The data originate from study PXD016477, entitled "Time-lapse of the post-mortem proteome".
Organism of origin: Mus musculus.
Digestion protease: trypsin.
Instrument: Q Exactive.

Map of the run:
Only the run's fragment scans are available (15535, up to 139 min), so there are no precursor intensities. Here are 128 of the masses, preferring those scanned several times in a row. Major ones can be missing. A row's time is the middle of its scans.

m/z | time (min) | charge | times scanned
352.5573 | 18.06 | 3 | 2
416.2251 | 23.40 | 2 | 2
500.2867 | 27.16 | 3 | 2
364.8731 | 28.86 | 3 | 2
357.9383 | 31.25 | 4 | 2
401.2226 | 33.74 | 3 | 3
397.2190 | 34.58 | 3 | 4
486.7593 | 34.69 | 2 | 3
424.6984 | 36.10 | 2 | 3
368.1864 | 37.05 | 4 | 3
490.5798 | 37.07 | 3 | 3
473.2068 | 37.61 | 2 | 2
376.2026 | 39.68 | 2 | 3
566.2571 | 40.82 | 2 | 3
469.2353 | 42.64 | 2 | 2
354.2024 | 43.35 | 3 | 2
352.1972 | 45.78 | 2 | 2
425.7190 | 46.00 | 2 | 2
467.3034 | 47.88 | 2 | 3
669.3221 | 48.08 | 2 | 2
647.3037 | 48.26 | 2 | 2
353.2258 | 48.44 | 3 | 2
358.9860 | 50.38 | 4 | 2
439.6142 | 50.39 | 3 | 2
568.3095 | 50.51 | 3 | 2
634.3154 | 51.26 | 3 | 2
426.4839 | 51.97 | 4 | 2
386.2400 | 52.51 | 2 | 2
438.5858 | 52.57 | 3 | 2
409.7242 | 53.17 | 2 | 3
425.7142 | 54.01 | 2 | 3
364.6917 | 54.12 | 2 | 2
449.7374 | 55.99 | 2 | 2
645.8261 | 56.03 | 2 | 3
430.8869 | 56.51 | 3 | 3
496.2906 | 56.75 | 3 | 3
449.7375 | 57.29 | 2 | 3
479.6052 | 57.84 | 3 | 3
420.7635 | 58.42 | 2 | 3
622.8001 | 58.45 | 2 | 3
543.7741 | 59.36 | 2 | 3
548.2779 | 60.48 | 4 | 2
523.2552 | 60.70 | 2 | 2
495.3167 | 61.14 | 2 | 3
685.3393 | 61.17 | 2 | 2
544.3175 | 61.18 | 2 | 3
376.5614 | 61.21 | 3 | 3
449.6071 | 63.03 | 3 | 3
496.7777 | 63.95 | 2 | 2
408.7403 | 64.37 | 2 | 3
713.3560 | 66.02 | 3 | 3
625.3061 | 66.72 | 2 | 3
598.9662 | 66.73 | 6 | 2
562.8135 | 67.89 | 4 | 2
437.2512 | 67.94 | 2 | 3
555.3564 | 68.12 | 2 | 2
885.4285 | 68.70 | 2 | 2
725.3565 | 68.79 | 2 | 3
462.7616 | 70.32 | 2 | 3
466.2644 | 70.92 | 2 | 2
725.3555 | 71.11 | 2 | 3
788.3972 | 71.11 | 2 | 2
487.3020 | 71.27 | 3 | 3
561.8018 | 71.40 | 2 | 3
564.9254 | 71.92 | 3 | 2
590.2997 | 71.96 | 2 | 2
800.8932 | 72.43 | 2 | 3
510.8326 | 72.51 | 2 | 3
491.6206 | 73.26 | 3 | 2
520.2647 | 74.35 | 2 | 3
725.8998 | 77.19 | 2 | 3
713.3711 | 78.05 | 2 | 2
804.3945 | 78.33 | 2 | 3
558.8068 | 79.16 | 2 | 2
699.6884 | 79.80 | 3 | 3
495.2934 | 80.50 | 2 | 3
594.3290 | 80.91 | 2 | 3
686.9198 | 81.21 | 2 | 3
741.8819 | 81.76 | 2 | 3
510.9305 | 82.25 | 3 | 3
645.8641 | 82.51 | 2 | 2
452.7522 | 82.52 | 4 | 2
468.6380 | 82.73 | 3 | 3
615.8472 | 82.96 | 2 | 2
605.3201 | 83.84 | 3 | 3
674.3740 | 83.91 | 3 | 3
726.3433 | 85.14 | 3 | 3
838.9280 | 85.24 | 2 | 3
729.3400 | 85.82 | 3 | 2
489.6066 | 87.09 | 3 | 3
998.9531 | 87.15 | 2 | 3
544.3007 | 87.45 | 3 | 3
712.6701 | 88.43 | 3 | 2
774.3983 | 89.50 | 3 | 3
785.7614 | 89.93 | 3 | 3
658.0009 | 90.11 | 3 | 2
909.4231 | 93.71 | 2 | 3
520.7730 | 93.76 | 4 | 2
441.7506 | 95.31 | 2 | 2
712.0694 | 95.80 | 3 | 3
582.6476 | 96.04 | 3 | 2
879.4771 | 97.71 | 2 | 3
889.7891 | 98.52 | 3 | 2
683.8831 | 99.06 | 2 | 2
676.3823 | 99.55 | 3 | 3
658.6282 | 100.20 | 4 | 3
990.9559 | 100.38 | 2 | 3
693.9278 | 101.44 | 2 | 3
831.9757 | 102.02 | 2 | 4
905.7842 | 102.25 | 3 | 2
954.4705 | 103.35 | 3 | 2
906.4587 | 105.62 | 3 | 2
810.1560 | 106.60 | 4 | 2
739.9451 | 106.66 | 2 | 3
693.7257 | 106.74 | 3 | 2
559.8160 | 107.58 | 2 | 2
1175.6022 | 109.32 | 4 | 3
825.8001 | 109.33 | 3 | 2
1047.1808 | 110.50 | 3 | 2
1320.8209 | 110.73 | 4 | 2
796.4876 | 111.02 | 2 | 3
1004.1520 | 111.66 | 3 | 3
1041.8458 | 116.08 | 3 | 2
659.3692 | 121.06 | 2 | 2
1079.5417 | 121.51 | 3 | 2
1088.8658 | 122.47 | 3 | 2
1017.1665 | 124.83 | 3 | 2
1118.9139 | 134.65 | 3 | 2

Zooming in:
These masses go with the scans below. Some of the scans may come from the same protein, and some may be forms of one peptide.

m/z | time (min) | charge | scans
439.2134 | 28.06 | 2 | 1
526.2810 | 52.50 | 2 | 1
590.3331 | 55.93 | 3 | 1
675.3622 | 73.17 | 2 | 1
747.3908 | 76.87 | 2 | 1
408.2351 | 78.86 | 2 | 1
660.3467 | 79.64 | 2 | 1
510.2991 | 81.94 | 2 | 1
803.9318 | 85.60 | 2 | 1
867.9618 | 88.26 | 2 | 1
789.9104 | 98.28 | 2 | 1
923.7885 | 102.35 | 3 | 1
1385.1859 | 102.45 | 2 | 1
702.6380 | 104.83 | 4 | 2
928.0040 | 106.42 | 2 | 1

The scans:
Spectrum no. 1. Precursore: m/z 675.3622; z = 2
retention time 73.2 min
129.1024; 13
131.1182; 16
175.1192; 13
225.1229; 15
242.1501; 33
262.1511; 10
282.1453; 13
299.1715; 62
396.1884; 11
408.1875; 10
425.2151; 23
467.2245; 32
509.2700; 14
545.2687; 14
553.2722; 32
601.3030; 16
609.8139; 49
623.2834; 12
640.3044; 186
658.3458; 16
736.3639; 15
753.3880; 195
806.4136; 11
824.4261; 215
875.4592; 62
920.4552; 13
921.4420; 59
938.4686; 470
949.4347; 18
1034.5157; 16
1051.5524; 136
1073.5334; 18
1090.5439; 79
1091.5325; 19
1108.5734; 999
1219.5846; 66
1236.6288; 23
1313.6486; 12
Explained peaks:
175.1192,y1
225.1229,b2-NH3
242.1501,b2
262.1511,y2
282.1453,b3-NH3
299.1715,b3
408.1875,y3-NH3
425.2151,y3
509.2700,b5-NH3
553.2722,y4
609.8139,y11-H2O 2+
623.2834,y5-NH3
640.3044,y5
736.3639,y6-NH3
753.3880,y6
806.4136,y7-H2O
824.4261,y7
920.4552,y8-H2O
921.4420,y8-NH3
938.4686,y8
1051.5524,y9
1108.5734,y10
1236.6288,y11
Sequence: LQGLNALSQYSR
Certainty: firm, 99%

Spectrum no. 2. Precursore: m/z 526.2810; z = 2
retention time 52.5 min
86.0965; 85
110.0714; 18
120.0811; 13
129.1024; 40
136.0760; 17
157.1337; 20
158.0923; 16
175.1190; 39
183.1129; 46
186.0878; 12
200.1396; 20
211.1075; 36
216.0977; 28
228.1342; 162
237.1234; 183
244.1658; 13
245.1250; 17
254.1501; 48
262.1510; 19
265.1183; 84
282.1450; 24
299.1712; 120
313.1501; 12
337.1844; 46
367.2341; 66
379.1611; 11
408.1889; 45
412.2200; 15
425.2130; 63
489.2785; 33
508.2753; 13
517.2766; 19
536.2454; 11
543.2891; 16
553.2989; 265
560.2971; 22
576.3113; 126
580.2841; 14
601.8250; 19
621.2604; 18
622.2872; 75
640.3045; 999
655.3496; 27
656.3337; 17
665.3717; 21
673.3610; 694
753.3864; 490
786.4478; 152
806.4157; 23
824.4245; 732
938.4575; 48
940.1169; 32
Relative to scan 1, this peptide measures about 298.16 Da lighter. Recurring here: that scan's y1, y2, y3, y5, y6 and y7.
Explained peaks:
86.0965,imm(L/I)
136.0760,imm(Y)
158.0923,y1-NH3
175.1190,y1
186.0878,NA internal
200.1396,a2
211.1075,b2-NH3
216.0977,SQ internal
228.1342,b2
245.1250,y2-NH3
262.1510,y2
282.1450,b3-NH3
299.1712,b3
379.1611,SQY internal
408.1889,y3-NH3
425.2130,y3
517.2766,precursor-H2O 2+
536.2454,y4-NH3
640.3045,y5
753.3864,y6
806.4157,y7-H2O
824.4245,y7
Sequence: LNALSQYSR
Certainty: firm, 99%

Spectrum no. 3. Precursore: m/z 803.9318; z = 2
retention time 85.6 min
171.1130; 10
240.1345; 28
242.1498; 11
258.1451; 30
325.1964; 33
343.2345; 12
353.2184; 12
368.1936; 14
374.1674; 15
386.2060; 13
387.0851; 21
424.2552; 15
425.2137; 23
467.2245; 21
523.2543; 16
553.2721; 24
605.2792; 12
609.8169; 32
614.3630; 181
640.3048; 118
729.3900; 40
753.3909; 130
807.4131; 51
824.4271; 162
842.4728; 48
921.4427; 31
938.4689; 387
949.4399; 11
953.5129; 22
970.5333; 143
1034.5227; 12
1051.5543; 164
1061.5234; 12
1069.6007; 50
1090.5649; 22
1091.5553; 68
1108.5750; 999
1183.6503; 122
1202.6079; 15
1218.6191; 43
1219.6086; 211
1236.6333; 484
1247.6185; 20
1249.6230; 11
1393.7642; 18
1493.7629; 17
Compared with scan 1, the neutral mass is about 257.14 Da heavier. The peaks in common include scan 1's y4, y5, y6, y7, y8, y9, y10 and y11.
Explained peaks:
171.1130,b2
240.1345,b3-H2O
242.1498,LQ internal
258.1451,b3
353.2184,b4-H2O
386.2060,GSLQ internal
425.2137,y3
553.2721,y4
609.8169,y11-H2O 2+
640.3048,y5
753.3909,y6
824.4271,y7
921.4427,y8-NH3
938.4689,y8
1034.5227,y9-NH3
1051.5543,y9
1090.5649,y10-H2O
1091.5553,y10-NH3
1108.5750,y10
1218.6191,y11-H2O
1219.6086,y11-NH3
1236.6333,y11
1493.7629,y14
Sequence: LGSLQGLNALSQYSR
Certainty: firm, 99%

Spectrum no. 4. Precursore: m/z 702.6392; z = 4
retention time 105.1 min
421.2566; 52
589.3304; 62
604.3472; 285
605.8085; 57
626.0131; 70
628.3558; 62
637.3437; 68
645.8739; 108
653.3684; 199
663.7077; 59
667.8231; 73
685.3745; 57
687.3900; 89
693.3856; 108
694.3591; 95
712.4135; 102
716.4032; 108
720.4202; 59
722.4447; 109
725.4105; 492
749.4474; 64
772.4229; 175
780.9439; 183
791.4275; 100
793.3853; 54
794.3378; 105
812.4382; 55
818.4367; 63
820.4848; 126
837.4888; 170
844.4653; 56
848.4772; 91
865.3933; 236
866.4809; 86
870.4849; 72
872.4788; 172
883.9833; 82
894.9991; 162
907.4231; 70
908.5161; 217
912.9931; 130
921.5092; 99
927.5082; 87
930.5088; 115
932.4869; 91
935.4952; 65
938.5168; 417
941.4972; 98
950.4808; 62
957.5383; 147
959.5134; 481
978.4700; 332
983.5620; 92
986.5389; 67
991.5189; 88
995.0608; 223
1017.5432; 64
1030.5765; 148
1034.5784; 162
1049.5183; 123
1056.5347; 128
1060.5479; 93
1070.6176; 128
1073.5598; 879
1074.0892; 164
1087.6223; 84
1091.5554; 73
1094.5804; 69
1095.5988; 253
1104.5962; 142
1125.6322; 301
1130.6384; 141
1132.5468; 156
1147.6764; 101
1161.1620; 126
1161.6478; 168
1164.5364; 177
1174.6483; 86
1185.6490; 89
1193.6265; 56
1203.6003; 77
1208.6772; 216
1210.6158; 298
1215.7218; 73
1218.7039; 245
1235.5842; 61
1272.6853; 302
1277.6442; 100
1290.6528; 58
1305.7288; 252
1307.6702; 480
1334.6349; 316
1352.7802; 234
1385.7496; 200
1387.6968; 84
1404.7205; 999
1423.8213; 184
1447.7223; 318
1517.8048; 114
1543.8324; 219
Explained peaks:
421.2566,LHGL internal
589.3304,b11 2+
605.8085,y10 2+
628.3558,y5
645.8739,b12 2+
694.3591,y12-NH3 2+
725.4105,y6
844.4653,y15 2+
870.4849,b8
872.4788,y7
912.9931,y16 2+
941.4972,y8-H2O
959.5134,y8
983.5620,b9
1056.5347,y9-NH3
1073.5598,y9
1210.6158,y10
1290.6528,y11-NH3
1307.6702,y11
1387.6968,y12-NH3
1404.7205,y12
1517.8048,y13
Sequence: GKALNSLWLHGLLPPHNSFPWIGPR
Certainty: firm, 99%

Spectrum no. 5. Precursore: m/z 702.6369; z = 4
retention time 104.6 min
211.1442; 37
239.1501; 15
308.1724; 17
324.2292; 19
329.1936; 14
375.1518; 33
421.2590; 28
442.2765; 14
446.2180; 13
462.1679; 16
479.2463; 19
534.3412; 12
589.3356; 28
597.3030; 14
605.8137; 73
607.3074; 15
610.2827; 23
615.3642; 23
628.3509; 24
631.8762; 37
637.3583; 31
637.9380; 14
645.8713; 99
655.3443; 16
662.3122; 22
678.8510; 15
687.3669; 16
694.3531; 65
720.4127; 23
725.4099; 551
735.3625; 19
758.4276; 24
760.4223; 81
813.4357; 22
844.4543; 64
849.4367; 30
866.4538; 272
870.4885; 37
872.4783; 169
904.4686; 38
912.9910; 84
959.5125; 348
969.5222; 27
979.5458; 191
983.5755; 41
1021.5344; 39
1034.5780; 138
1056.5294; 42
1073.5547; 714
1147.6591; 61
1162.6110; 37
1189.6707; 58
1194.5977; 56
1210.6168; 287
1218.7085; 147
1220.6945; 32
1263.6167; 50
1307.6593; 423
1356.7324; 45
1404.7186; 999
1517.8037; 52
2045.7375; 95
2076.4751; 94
Same precursor as scan 4. Shared peaks include that scan's y9, y10, y10 2+, y11, y12, y13, y15 2+ and y16 2+.
Explained peaks:
211.1442,LP internal
239.1501,b3-H2O
308.1724,LHG internal
324.2292,LLP internal
329.1936,y3
421.2590,LHGL internal
442.2765,y4
446.2180,PPHN internal
589.3356,b11 2+
597.3030,y10-NH3 2+
605.8137,y10 2+
628.3509,y5
637.3583,b12-NH3 2+
645.8713,b12 2+
694.3531,y12-NH3 2+
725.4099,y6
813.4357,y21 3+
844.4543,y15 2+
870.4885,b8
872.4783,y7
904.4686,y16-NH3 2+
912.9910,y16 2+
959.5125,y8
969.5222,y17 2+
983.5755,b9
1056.5294,y9-NH3
1073.5547,y9
1162.6110,y20 2+
1210.6168,y10
1307.6593,y11
1404.7186,y12
1517.8037,y13
Sequence: GKALNSLWLHGLLPPHNSFPWIGPR
Certainty: firm, 99%

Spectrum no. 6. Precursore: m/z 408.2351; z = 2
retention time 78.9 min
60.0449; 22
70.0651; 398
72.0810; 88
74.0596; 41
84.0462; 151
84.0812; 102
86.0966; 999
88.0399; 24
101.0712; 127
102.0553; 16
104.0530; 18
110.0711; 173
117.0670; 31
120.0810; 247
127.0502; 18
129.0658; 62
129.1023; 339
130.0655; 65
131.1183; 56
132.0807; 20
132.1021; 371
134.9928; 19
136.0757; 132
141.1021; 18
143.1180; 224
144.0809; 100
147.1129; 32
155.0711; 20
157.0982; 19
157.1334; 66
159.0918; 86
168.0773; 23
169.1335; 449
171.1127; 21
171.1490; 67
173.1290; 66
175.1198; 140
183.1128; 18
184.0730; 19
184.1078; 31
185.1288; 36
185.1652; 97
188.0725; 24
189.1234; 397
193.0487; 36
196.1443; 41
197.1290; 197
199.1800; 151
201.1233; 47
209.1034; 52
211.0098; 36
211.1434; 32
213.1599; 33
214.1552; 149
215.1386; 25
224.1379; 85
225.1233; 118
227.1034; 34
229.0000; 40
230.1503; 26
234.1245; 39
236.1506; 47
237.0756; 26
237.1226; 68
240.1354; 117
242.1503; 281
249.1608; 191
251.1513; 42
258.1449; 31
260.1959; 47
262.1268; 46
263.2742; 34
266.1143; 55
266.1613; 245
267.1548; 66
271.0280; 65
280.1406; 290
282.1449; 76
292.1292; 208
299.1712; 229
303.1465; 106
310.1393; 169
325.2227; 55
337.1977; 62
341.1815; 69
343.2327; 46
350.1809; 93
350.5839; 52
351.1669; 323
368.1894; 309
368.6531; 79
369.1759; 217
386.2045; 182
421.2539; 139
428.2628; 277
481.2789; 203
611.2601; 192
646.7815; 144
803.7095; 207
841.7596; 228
Explained peaks:
60.0449,imm(S)
86.0966,imm(L/I)
101.0712,a1
132.1021,y1
171.1127,y2-H2O
189.1234,y2
214.1552,a2
224.1379,b2-H2O
225.1233,b2-NH3
240.1354,LGS-H2O internal
242.1503,b2
258.1449,LGS internal
282.1449,b3-NH3
299.1712,b3
368.1894,b4-H2O
369.1759,b4-NH3
386.2045,b4
481.2789,b5-H2O
Sequence: QLGSLQGL
Certainty: good, 95%

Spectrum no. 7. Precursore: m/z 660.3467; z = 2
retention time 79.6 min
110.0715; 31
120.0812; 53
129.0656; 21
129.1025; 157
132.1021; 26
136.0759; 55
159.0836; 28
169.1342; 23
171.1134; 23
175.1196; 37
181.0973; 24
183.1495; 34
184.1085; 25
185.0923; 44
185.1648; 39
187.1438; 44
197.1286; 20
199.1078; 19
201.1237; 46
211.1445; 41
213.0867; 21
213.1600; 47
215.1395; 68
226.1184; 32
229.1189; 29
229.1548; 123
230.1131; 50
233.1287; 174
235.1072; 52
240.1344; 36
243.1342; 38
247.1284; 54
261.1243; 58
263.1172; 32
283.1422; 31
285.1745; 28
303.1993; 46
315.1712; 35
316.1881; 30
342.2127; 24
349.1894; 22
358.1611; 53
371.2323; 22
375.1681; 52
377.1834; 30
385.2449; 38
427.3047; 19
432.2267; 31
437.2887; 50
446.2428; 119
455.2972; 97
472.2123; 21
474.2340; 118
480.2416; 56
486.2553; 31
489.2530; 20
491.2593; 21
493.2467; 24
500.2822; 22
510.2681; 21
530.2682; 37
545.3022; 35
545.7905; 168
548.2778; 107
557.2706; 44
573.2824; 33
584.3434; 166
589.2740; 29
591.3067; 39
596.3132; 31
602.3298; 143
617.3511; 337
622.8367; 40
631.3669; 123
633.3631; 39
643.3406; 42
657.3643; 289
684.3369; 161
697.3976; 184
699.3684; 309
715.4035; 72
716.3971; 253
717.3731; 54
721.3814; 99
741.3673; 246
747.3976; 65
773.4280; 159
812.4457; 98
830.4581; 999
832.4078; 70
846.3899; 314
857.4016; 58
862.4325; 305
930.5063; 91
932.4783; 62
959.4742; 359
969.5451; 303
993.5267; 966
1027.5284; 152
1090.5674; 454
Explained peaks:
129.0656,b2
132.1021,y1
136.0759,imm(Y)
229.1189,y2-H2O
230.1131,b3
247.1284,y2
342.2127,GGVK internal
358.1611,y3-H2O
375.1681,PYGG internal
377.1834,YGGV internal
472.2123,b5-H2O
474.2340,PYGGV internal
486.2553,KLED internal
489.2530,y4
545.7905,y10 2+
596.3132,y11 2+
602.3298,PYGGVK internal
617.3511,y5
622.8367,y12-H2O 2+
773.4280,y7
812.4457,y8-H2O
830.4581,y8
993.5267,y9
1090.5674,y10
Sequence: GATPYGGVKLEDL
Certainty: firm, 99%

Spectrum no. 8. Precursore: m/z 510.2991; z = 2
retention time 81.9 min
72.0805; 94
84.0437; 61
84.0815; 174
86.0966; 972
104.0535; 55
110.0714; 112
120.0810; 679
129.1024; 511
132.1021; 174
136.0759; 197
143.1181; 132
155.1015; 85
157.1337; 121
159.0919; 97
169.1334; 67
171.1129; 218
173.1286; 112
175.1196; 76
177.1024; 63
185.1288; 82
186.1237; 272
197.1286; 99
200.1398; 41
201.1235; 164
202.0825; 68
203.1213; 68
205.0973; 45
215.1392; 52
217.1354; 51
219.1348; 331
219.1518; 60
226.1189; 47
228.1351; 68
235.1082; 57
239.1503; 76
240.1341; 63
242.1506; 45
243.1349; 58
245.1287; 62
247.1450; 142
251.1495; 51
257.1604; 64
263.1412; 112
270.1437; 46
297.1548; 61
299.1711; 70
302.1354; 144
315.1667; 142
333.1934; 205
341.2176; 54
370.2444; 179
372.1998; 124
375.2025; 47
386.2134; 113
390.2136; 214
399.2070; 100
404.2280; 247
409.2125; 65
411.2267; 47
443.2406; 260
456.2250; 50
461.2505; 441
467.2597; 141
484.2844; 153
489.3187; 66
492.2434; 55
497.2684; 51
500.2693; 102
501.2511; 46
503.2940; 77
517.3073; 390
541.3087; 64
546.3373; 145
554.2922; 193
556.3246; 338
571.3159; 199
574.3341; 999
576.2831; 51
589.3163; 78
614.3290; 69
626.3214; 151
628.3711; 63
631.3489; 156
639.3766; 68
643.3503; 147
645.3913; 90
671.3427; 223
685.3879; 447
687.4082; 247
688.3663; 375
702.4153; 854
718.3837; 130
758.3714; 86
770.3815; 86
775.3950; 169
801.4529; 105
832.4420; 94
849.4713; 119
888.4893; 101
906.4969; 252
Explained peaks:
84.0815,imm(K-NH3)
86.0966,imm(L/I)
120.0810,imm(F)
132.1021,y1
143.1181,a2
157.1337,AL-CO internal
171.1129,b2
177.1024,GF-CO internal
185.1288,AL internal
186.1237,GK internal
200.1398,KA internal
201.1235,y2-H2O
202.0825,NS internal
205.0973,GF internal
219.1348,y2
228.1351,LN internal
257.1604,GKA internal
299.1711,ALN internal
315.1667,y3-H2O
333.1934,FGK internal
370.2444,GKAL internal
375.2025,b4
390.2136,GFGK internal
404.2280,FGKA internal
500.2693,y5-NH3
503.2940,b5
517.3073,y5
546.3373,a6
556.3246,b6-H2O
574.3341,b6
628.3711,y6-NH3
645.3913,y6
685.3879,y7-NH3
687.4082,b7
702.4153,y7
801.4529,b8
832.4420,y8-NH3
849.4713,y8
888.4893,b9
906.4969,y9
Sequence: LGFGKALNSL
Certainty: firm, 99%

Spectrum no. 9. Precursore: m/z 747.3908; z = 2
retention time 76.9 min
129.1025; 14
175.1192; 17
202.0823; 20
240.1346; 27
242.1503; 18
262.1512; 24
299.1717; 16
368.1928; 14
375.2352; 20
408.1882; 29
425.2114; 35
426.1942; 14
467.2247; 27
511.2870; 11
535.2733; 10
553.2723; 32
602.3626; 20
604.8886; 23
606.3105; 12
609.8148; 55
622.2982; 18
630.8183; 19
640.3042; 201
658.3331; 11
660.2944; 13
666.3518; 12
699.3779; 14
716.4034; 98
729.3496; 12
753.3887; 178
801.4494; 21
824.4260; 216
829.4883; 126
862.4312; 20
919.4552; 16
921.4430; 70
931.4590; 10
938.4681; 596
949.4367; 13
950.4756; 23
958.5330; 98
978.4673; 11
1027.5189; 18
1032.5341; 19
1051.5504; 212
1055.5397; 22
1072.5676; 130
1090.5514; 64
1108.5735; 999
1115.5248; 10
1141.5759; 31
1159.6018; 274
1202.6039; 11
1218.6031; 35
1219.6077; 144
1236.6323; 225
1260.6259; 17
Against scan 3, the neutral mass is about 113.08 Da lighter. Recurring here: that scan's y4, y5, y6, y7, y8, y9, y10 and y11.
Explained peaks:
175.1192,y1
240.1346,b3-H2O
242.1503,LQ internal
262.1512,y2
299.1717,LQG internal
368.1928,b4-H2O
408.1882,y3-NH3
425.2114,y3
426.1942,b5-NH3
553.2723,y4
609.8148,y11-H2O 2+
622.2982,y5-H2O
640.3042,y5
666.3518,y12-H2O 2+
753.3887,y6
824.4260,y7
921.4430,y8-NH3
938.4681,y8
1051.5504,y9
1108.5735,y10
1219.6077,y11-NH3
1236.6323,y11
Sequence: GSLQGLNALSQYSR
Certainty: firm, 99%

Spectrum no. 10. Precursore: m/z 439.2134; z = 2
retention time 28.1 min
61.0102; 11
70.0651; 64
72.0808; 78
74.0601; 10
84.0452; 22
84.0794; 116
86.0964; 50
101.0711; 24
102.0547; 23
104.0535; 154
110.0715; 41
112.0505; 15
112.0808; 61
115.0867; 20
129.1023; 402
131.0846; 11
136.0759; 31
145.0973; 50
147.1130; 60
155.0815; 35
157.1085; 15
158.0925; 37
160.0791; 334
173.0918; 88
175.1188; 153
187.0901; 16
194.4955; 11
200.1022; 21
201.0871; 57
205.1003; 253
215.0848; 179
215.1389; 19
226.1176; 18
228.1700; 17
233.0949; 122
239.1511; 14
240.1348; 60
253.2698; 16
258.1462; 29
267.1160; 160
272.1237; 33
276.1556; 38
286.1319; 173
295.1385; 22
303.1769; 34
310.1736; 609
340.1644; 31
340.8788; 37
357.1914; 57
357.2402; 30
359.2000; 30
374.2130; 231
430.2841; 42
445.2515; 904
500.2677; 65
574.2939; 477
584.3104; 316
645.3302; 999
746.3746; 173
Explained peaks:
74.0601,imm(T)
84.0452,imm(E-H2O)
101.0711,imm(Q)
102.0547,imm(E)
104.0535,imm(M)
145.0973,TA-CO internal
155.0815,TA-H2O internal
157.1085,y1-H2O
158.0925,y1-NH3
173.0918,TA internal
175.1188,y1
200.1022,AQ internal
201.0871,AE internal
205.1003,a2
215.0848,b2-H2O
233.0949,b2
272.1237,AEA internal
303.1769,y2
357.1914,y3-NH3
374.2130,y3
445.2515,y4
574.2939,y5
645.3302,y6
746.3746,y7
Sequence: MTAEAAQR
Certainty: firm, 99%

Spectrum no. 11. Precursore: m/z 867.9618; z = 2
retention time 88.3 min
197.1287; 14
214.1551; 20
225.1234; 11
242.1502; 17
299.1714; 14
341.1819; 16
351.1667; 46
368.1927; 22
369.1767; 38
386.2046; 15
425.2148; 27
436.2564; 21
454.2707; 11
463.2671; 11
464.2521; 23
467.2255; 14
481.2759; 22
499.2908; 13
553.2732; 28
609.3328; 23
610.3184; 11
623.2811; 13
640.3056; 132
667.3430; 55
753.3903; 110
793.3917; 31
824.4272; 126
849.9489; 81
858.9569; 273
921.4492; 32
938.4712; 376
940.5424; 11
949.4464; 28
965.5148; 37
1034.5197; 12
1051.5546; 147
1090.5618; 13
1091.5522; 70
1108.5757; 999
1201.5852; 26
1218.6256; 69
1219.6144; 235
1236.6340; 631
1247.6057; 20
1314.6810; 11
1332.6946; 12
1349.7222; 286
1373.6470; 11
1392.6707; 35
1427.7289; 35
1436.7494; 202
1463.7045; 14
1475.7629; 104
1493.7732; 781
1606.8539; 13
Compared with scan 3, this peptide measures about 128.06 Da heavier. Shared peaks include that scan's y5, y6, y7, y8, y9, y10, y11 and y14. Shifted by that mass: that scan's b2 to 299.1714 (b3 here), b3 to 386.2046 (b4 here).
Explained peaks:
214.1551,a2
225.1234,b2-NH3
242.1502,b2
299.1714,b3
368.1927,b4-H2O
369.1767,b4-NH3
386.2046,b4
425.2148,y3
481.2759,b5-H2O
499.2908,b5
553.2732,y4
609.3328,b6-H2O
610.3184,b6-NH3
623.2811,y5-NH3
640.3056,y5
667.3430,b7-NH3
753.3903,y6
824.4272,y7
858.9569,precursor-H2O 2+
921.4492,y8-NH3
938.4712,y8
965.5148,b10-NH3
1034.5197,y9-NH3
1051.5546,y9
1090.5618,y10-H2O
1091.5522,y10-NH3
1108.5757,y10
1218.6256,y11-H2O
1219.6144,y11-NH3
1236.6340,y11
1332.6946,y12-NH3
1349.7222,y12
1436.7494,y13
1475.7629,y14-H2O
1493.7732,y14
1606.8539,y15
Sequence: QLGSLQGLNALSQYSR
Certainty: firm, 99%

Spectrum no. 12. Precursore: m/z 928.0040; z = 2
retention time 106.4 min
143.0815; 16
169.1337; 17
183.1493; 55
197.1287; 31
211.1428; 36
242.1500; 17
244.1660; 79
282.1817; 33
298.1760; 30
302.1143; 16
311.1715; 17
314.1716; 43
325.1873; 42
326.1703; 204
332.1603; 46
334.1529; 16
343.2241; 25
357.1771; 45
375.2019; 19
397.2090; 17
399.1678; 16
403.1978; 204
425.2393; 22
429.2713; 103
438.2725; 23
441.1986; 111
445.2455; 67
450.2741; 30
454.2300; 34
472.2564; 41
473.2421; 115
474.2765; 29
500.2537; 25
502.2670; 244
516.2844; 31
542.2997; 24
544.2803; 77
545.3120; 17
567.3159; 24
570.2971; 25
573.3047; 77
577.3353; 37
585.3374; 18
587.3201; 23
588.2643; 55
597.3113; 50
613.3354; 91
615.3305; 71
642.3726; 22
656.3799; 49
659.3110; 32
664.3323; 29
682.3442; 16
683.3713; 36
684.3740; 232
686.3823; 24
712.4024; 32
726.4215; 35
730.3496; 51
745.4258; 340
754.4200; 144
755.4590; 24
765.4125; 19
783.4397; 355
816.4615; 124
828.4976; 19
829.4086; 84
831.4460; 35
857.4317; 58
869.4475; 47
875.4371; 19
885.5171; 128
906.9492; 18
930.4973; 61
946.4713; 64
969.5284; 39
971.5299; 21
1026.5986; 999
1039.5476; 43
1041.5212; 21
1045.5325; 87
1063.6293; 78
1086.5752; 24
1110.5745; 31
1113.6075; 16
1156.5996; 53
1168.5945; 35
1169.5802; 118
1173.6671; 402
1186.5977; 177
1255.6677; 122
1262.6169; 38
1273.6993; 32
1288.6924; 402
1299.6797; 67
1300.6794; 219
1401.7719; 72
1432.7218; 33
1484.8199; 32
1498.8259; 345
Explained peaks:
143.0815,b2
242.1500,b3
244.1660,y2
282.1817,PLA internal
326.1703,DPI internal
332.1603,PAY internal
357.1771,b4
403.1978,APAY internal
425.2393,VDPI internal
441.1986,DPID internal
450.2741,PLAPA internal
454.2300,b5
473.2421,PIDF internal
502.2670,PAYAV internal
567.3159,b6
577.3353,y5
613.3354,PLAPAY internal
664.3323,b7-H2O
682.3442,b7
745.4258,y7
816.4615,y8
829.4086,b8
1026.5986,y10
1039.5476,b10
1110.5745,b11
1173.6671,y11
1288.6924,y12
1401.7719,y13
1498.8259,y14
Sequence: AAVDPIDFPLAPAYAVPK
Certainty: firm, 99%

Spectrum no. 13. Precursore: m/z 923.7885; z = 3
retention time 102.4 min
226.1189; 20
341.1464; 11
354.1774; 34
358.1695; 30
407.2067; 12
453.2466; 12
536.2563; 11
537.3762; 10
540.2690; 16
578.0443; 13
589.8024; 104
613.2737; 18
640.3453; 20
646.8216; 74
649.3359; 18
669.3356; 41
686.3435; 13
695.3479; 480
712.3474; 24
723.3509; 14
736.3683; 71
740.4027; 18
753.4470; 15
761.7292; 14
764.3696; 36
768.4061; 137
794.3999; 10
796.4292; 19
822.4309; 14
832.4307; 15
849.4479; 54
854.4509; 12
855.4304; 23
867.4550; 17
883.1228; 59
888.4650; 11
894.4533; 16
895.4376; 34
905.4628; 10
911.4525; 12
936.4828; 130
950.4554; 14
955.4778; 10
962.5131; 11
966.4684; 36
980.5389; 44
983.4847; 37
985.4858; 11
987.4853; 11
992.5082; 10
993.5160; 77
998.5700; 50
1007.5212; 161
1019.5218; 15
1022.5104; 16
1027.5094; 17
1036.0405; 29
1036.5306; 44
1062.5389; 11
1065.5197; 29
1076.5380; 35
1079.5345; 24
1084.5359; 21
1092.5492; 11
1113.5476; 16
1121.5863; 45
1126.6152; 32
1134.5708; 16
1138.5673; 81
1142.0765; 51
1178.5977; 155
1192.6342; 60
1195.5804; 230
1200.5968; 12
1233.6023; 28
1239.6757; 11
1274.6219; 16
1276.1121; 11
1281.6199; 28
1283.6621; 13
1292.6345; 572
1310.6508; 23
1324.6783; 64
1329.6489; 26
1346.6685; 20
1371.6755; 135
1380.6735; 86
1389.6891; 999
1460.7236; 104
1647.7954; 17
Explained peaks:
226.1189,PQ internal
354.1774,PQQ internal
407.2067,y3
536.2563,y4
640.3453,b6
646.8216,y12 2+
649.3359,y5
669.3356,PAFPQQ internal
686.3435,y13-H2O 2+
695.3479,y13 2+
736.3683,y6
768.4061,b7
832.4307,y7-NH3
849.4479,y7
905.4628,b9-NH3
936.4828,y8
993.5160,b10
1007.5212,y9
1065.5197,y21 2+
1121.5863,b11
1138.5673,y10
1178.5977,b12
1195.5804,y11
1274.6219,y12-H2O
1292.6345,y12
1371.6755,y13-H2O
1380.6735,b14
1389.6891,y13
1460.7236,y14
Sequence: VPAFPQQPGAQGMAPPGMASLSLETMR
Certainty: firm, 99%

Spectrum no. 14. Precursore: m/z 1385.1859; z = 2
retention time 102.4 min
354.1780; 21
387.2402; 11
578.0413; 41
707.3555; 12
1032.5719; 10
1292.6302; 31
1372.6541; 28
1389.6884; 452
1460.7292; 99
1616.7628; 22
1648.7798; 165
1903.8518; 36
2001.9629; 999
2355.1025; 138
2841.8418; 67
The same neutral mass as scan 13, at another charge and at about the same time. The peaks in common include that scan's y12, y13 and y14.
Explained peaks:
354.1780,PQQ internal
1292.6302,y12
1372.6541,y13-NH3
1389.6884,y13
1460.7292,y14
1648.7798,y16
1903.8518,b20-NH3
2001.9629,y20
2355.1025,y23
Sequence: VPAFPQQPGAQGMAPPGMASLSLETMR
Certainty: tentative, 60%

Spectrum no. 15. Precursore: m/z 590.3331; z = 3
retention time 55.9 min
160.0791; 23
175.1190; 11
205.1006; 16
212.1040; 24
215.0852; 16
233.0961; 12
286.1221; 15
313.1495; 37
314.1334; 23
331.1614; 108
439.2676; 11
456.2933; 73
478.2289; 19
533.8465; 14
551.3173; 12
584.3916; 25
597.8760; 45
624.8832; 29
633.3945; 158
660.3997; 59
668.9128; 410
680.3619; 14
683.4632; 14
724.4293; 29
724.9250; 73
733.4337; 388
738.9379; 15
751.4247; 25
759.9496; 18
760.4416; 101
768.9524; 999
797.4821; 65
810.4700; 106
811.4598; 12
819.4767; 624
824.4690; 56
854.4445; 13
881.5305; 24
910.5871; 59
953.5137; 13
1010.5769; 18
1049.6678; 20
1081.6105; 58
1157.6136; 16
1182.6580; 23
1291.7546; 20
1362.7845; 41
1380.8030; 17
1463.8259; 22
Explained peaks:
175.1190,y1
205.1006,a2
215.0852,b2-H2O
233.0961,b2
286.1221,b3-H2O
439.2676,y4-NH3
456.2933,y4
533.8465,y9 2+
584.3916,y5
597.8760,y10 2+
624.8832,y11-NH3 2+
633.3945,y11 2+
660.3997,y12-NH3 2+
668.9128,y12 2+
683.4632,y6
724.4293,y13-H2O 2+
724.9250,y13-NH3 2+
733.4337,y13 2+
759.9496,y14-H2O 2+
760.4416,y14-NH3 2+
768.9524,y14 2+
810.4700,y15-H2O 2+
819.4767,y15 2+
910.5871,y8
1049.6678,y9-NH3
Sequence: MTAEAAQRLNVKPLAR
Certainty: firm, 99%

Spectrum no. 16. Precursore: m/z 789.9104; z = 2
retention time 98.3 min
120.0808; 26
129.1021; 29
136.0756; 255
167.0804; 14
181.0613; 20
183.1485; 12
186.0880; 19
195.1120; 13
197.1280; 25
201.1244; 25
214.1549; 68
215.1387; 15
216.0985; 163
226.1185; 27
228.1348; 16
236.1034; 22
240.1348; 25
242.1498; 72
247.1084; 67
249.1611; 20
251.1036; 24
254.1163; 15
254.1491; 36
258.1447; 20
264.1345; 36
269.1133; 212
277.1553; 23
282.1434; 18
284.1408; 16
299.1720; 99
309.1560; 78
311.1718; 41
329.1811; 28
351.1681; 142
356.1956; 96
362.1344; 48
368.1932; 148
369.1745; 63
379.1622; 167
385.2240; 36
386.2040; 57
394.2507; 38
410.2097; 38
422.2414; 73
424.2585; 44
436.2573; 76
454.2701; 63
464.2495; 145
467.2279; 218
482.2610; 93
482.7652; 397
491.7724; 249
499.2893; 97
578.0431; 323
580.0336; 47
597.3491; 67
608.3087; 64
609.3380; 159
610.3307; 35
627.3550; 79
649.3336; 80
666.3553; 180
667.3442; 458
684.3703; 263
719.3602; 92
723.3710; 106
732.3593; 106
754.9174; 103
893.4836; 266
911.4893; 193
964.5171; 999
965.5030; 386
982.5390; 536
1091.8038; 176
Compared with scan 11, this peptide measures about 156.10 Da lighter. Shared peaks include scan 11's b2, b3, b4 and b5. Moved by the same mass: that scan's y3 to 269.1133 (y2 here).
Explained peaks:
136.0756,imm(Y)
186.0880,QG internal
201.1244,SL internal
214.1549,a2
216.0985,SQ internal
228.1348,LN internal
240.1348,LGS-H2O internal
242.1498,b2
251.1036,y2-H2O
258.1447,LGS internal
269.1133,y2
282.1434,b3-NH3
299.1720,b3
311.1718,SLQ-H2O internal
329.1811,SLQ internal
356.1956,GLNA internal
368.1932,b4-H2O
369.1745,b4-NH3
379.1622,y3-H2O
386.2040,b4
482.2610,b5-NH3
499.2893,b5
609.3380,b6-H2O
627.3550,b6
666.3553,b7-H2O
667.3442,b7-NH3
684.3703,b7
893.4836,b9-H2O
911.4893,b9
964.5171,b10-H2O
965.5030,b10-NH3
982.5390,b10
Sequence: QLGSLQGLNALSQYS
Certainty: firm, 99%

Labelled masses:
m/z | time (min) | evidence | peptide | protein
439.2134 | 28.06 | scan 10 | MTAEAAQR | Acat1
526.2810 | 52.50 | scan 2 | LNALSQYSR | Ambn
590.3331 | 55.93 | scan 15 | MTAEAAQRLNVKPLAR | Acat1
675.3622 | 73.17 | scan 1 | LQGLNALSQYSR | Ambn
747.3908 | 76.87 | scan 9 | GSLQGLNALSQYSR | Ambn
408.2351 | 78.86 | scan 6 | QLGSLQGL | Ambn
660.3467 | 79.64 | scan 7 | GATPYGGVKLEDL | Acat1
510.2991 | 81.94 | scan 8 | LGFGKALNSL | Ambn
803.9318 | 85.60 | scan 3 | LGSLQGLNALSQYSR | Ambn
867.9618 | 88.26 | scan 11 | QLGSLQGLNALSQYSR | Ambn
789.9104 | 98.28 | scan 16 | QLGSLQGLNALSQYS | Ambn
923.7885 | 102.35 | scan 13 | VPAFPQQPGAQGMAPPGMASLSLETMR | Ambn
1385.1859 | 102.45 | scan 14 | VPAFPQQPGAQGMAPPGMASLSLETMR (uncertain) | Ambn, if the peptide is right
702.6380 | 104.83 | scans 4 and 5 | GKALNSLWLHGLLPPHNSFPWIGPR | Ambn
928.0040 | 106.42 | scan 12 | AAVDPIDFPLAPAYAVPK | Acat1

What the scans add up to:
- Scans 1, 2, 3, 4, 5, 6, 8, 9, 11, 13 and 16: 10 peptides of Ameloblastin (Ambn, O55189). These scans cover residues 27-97 of its 407 residues. Scan 14 may belong here too.
- Scans 7, 10, 12 and 15: 4 peptides of Acetyl-CoA acetyltransferase, mitochondrial (Acat1, Q8QZT1). These scans cover residues 163-175, 293-308 and 315-332 of its 424 residues.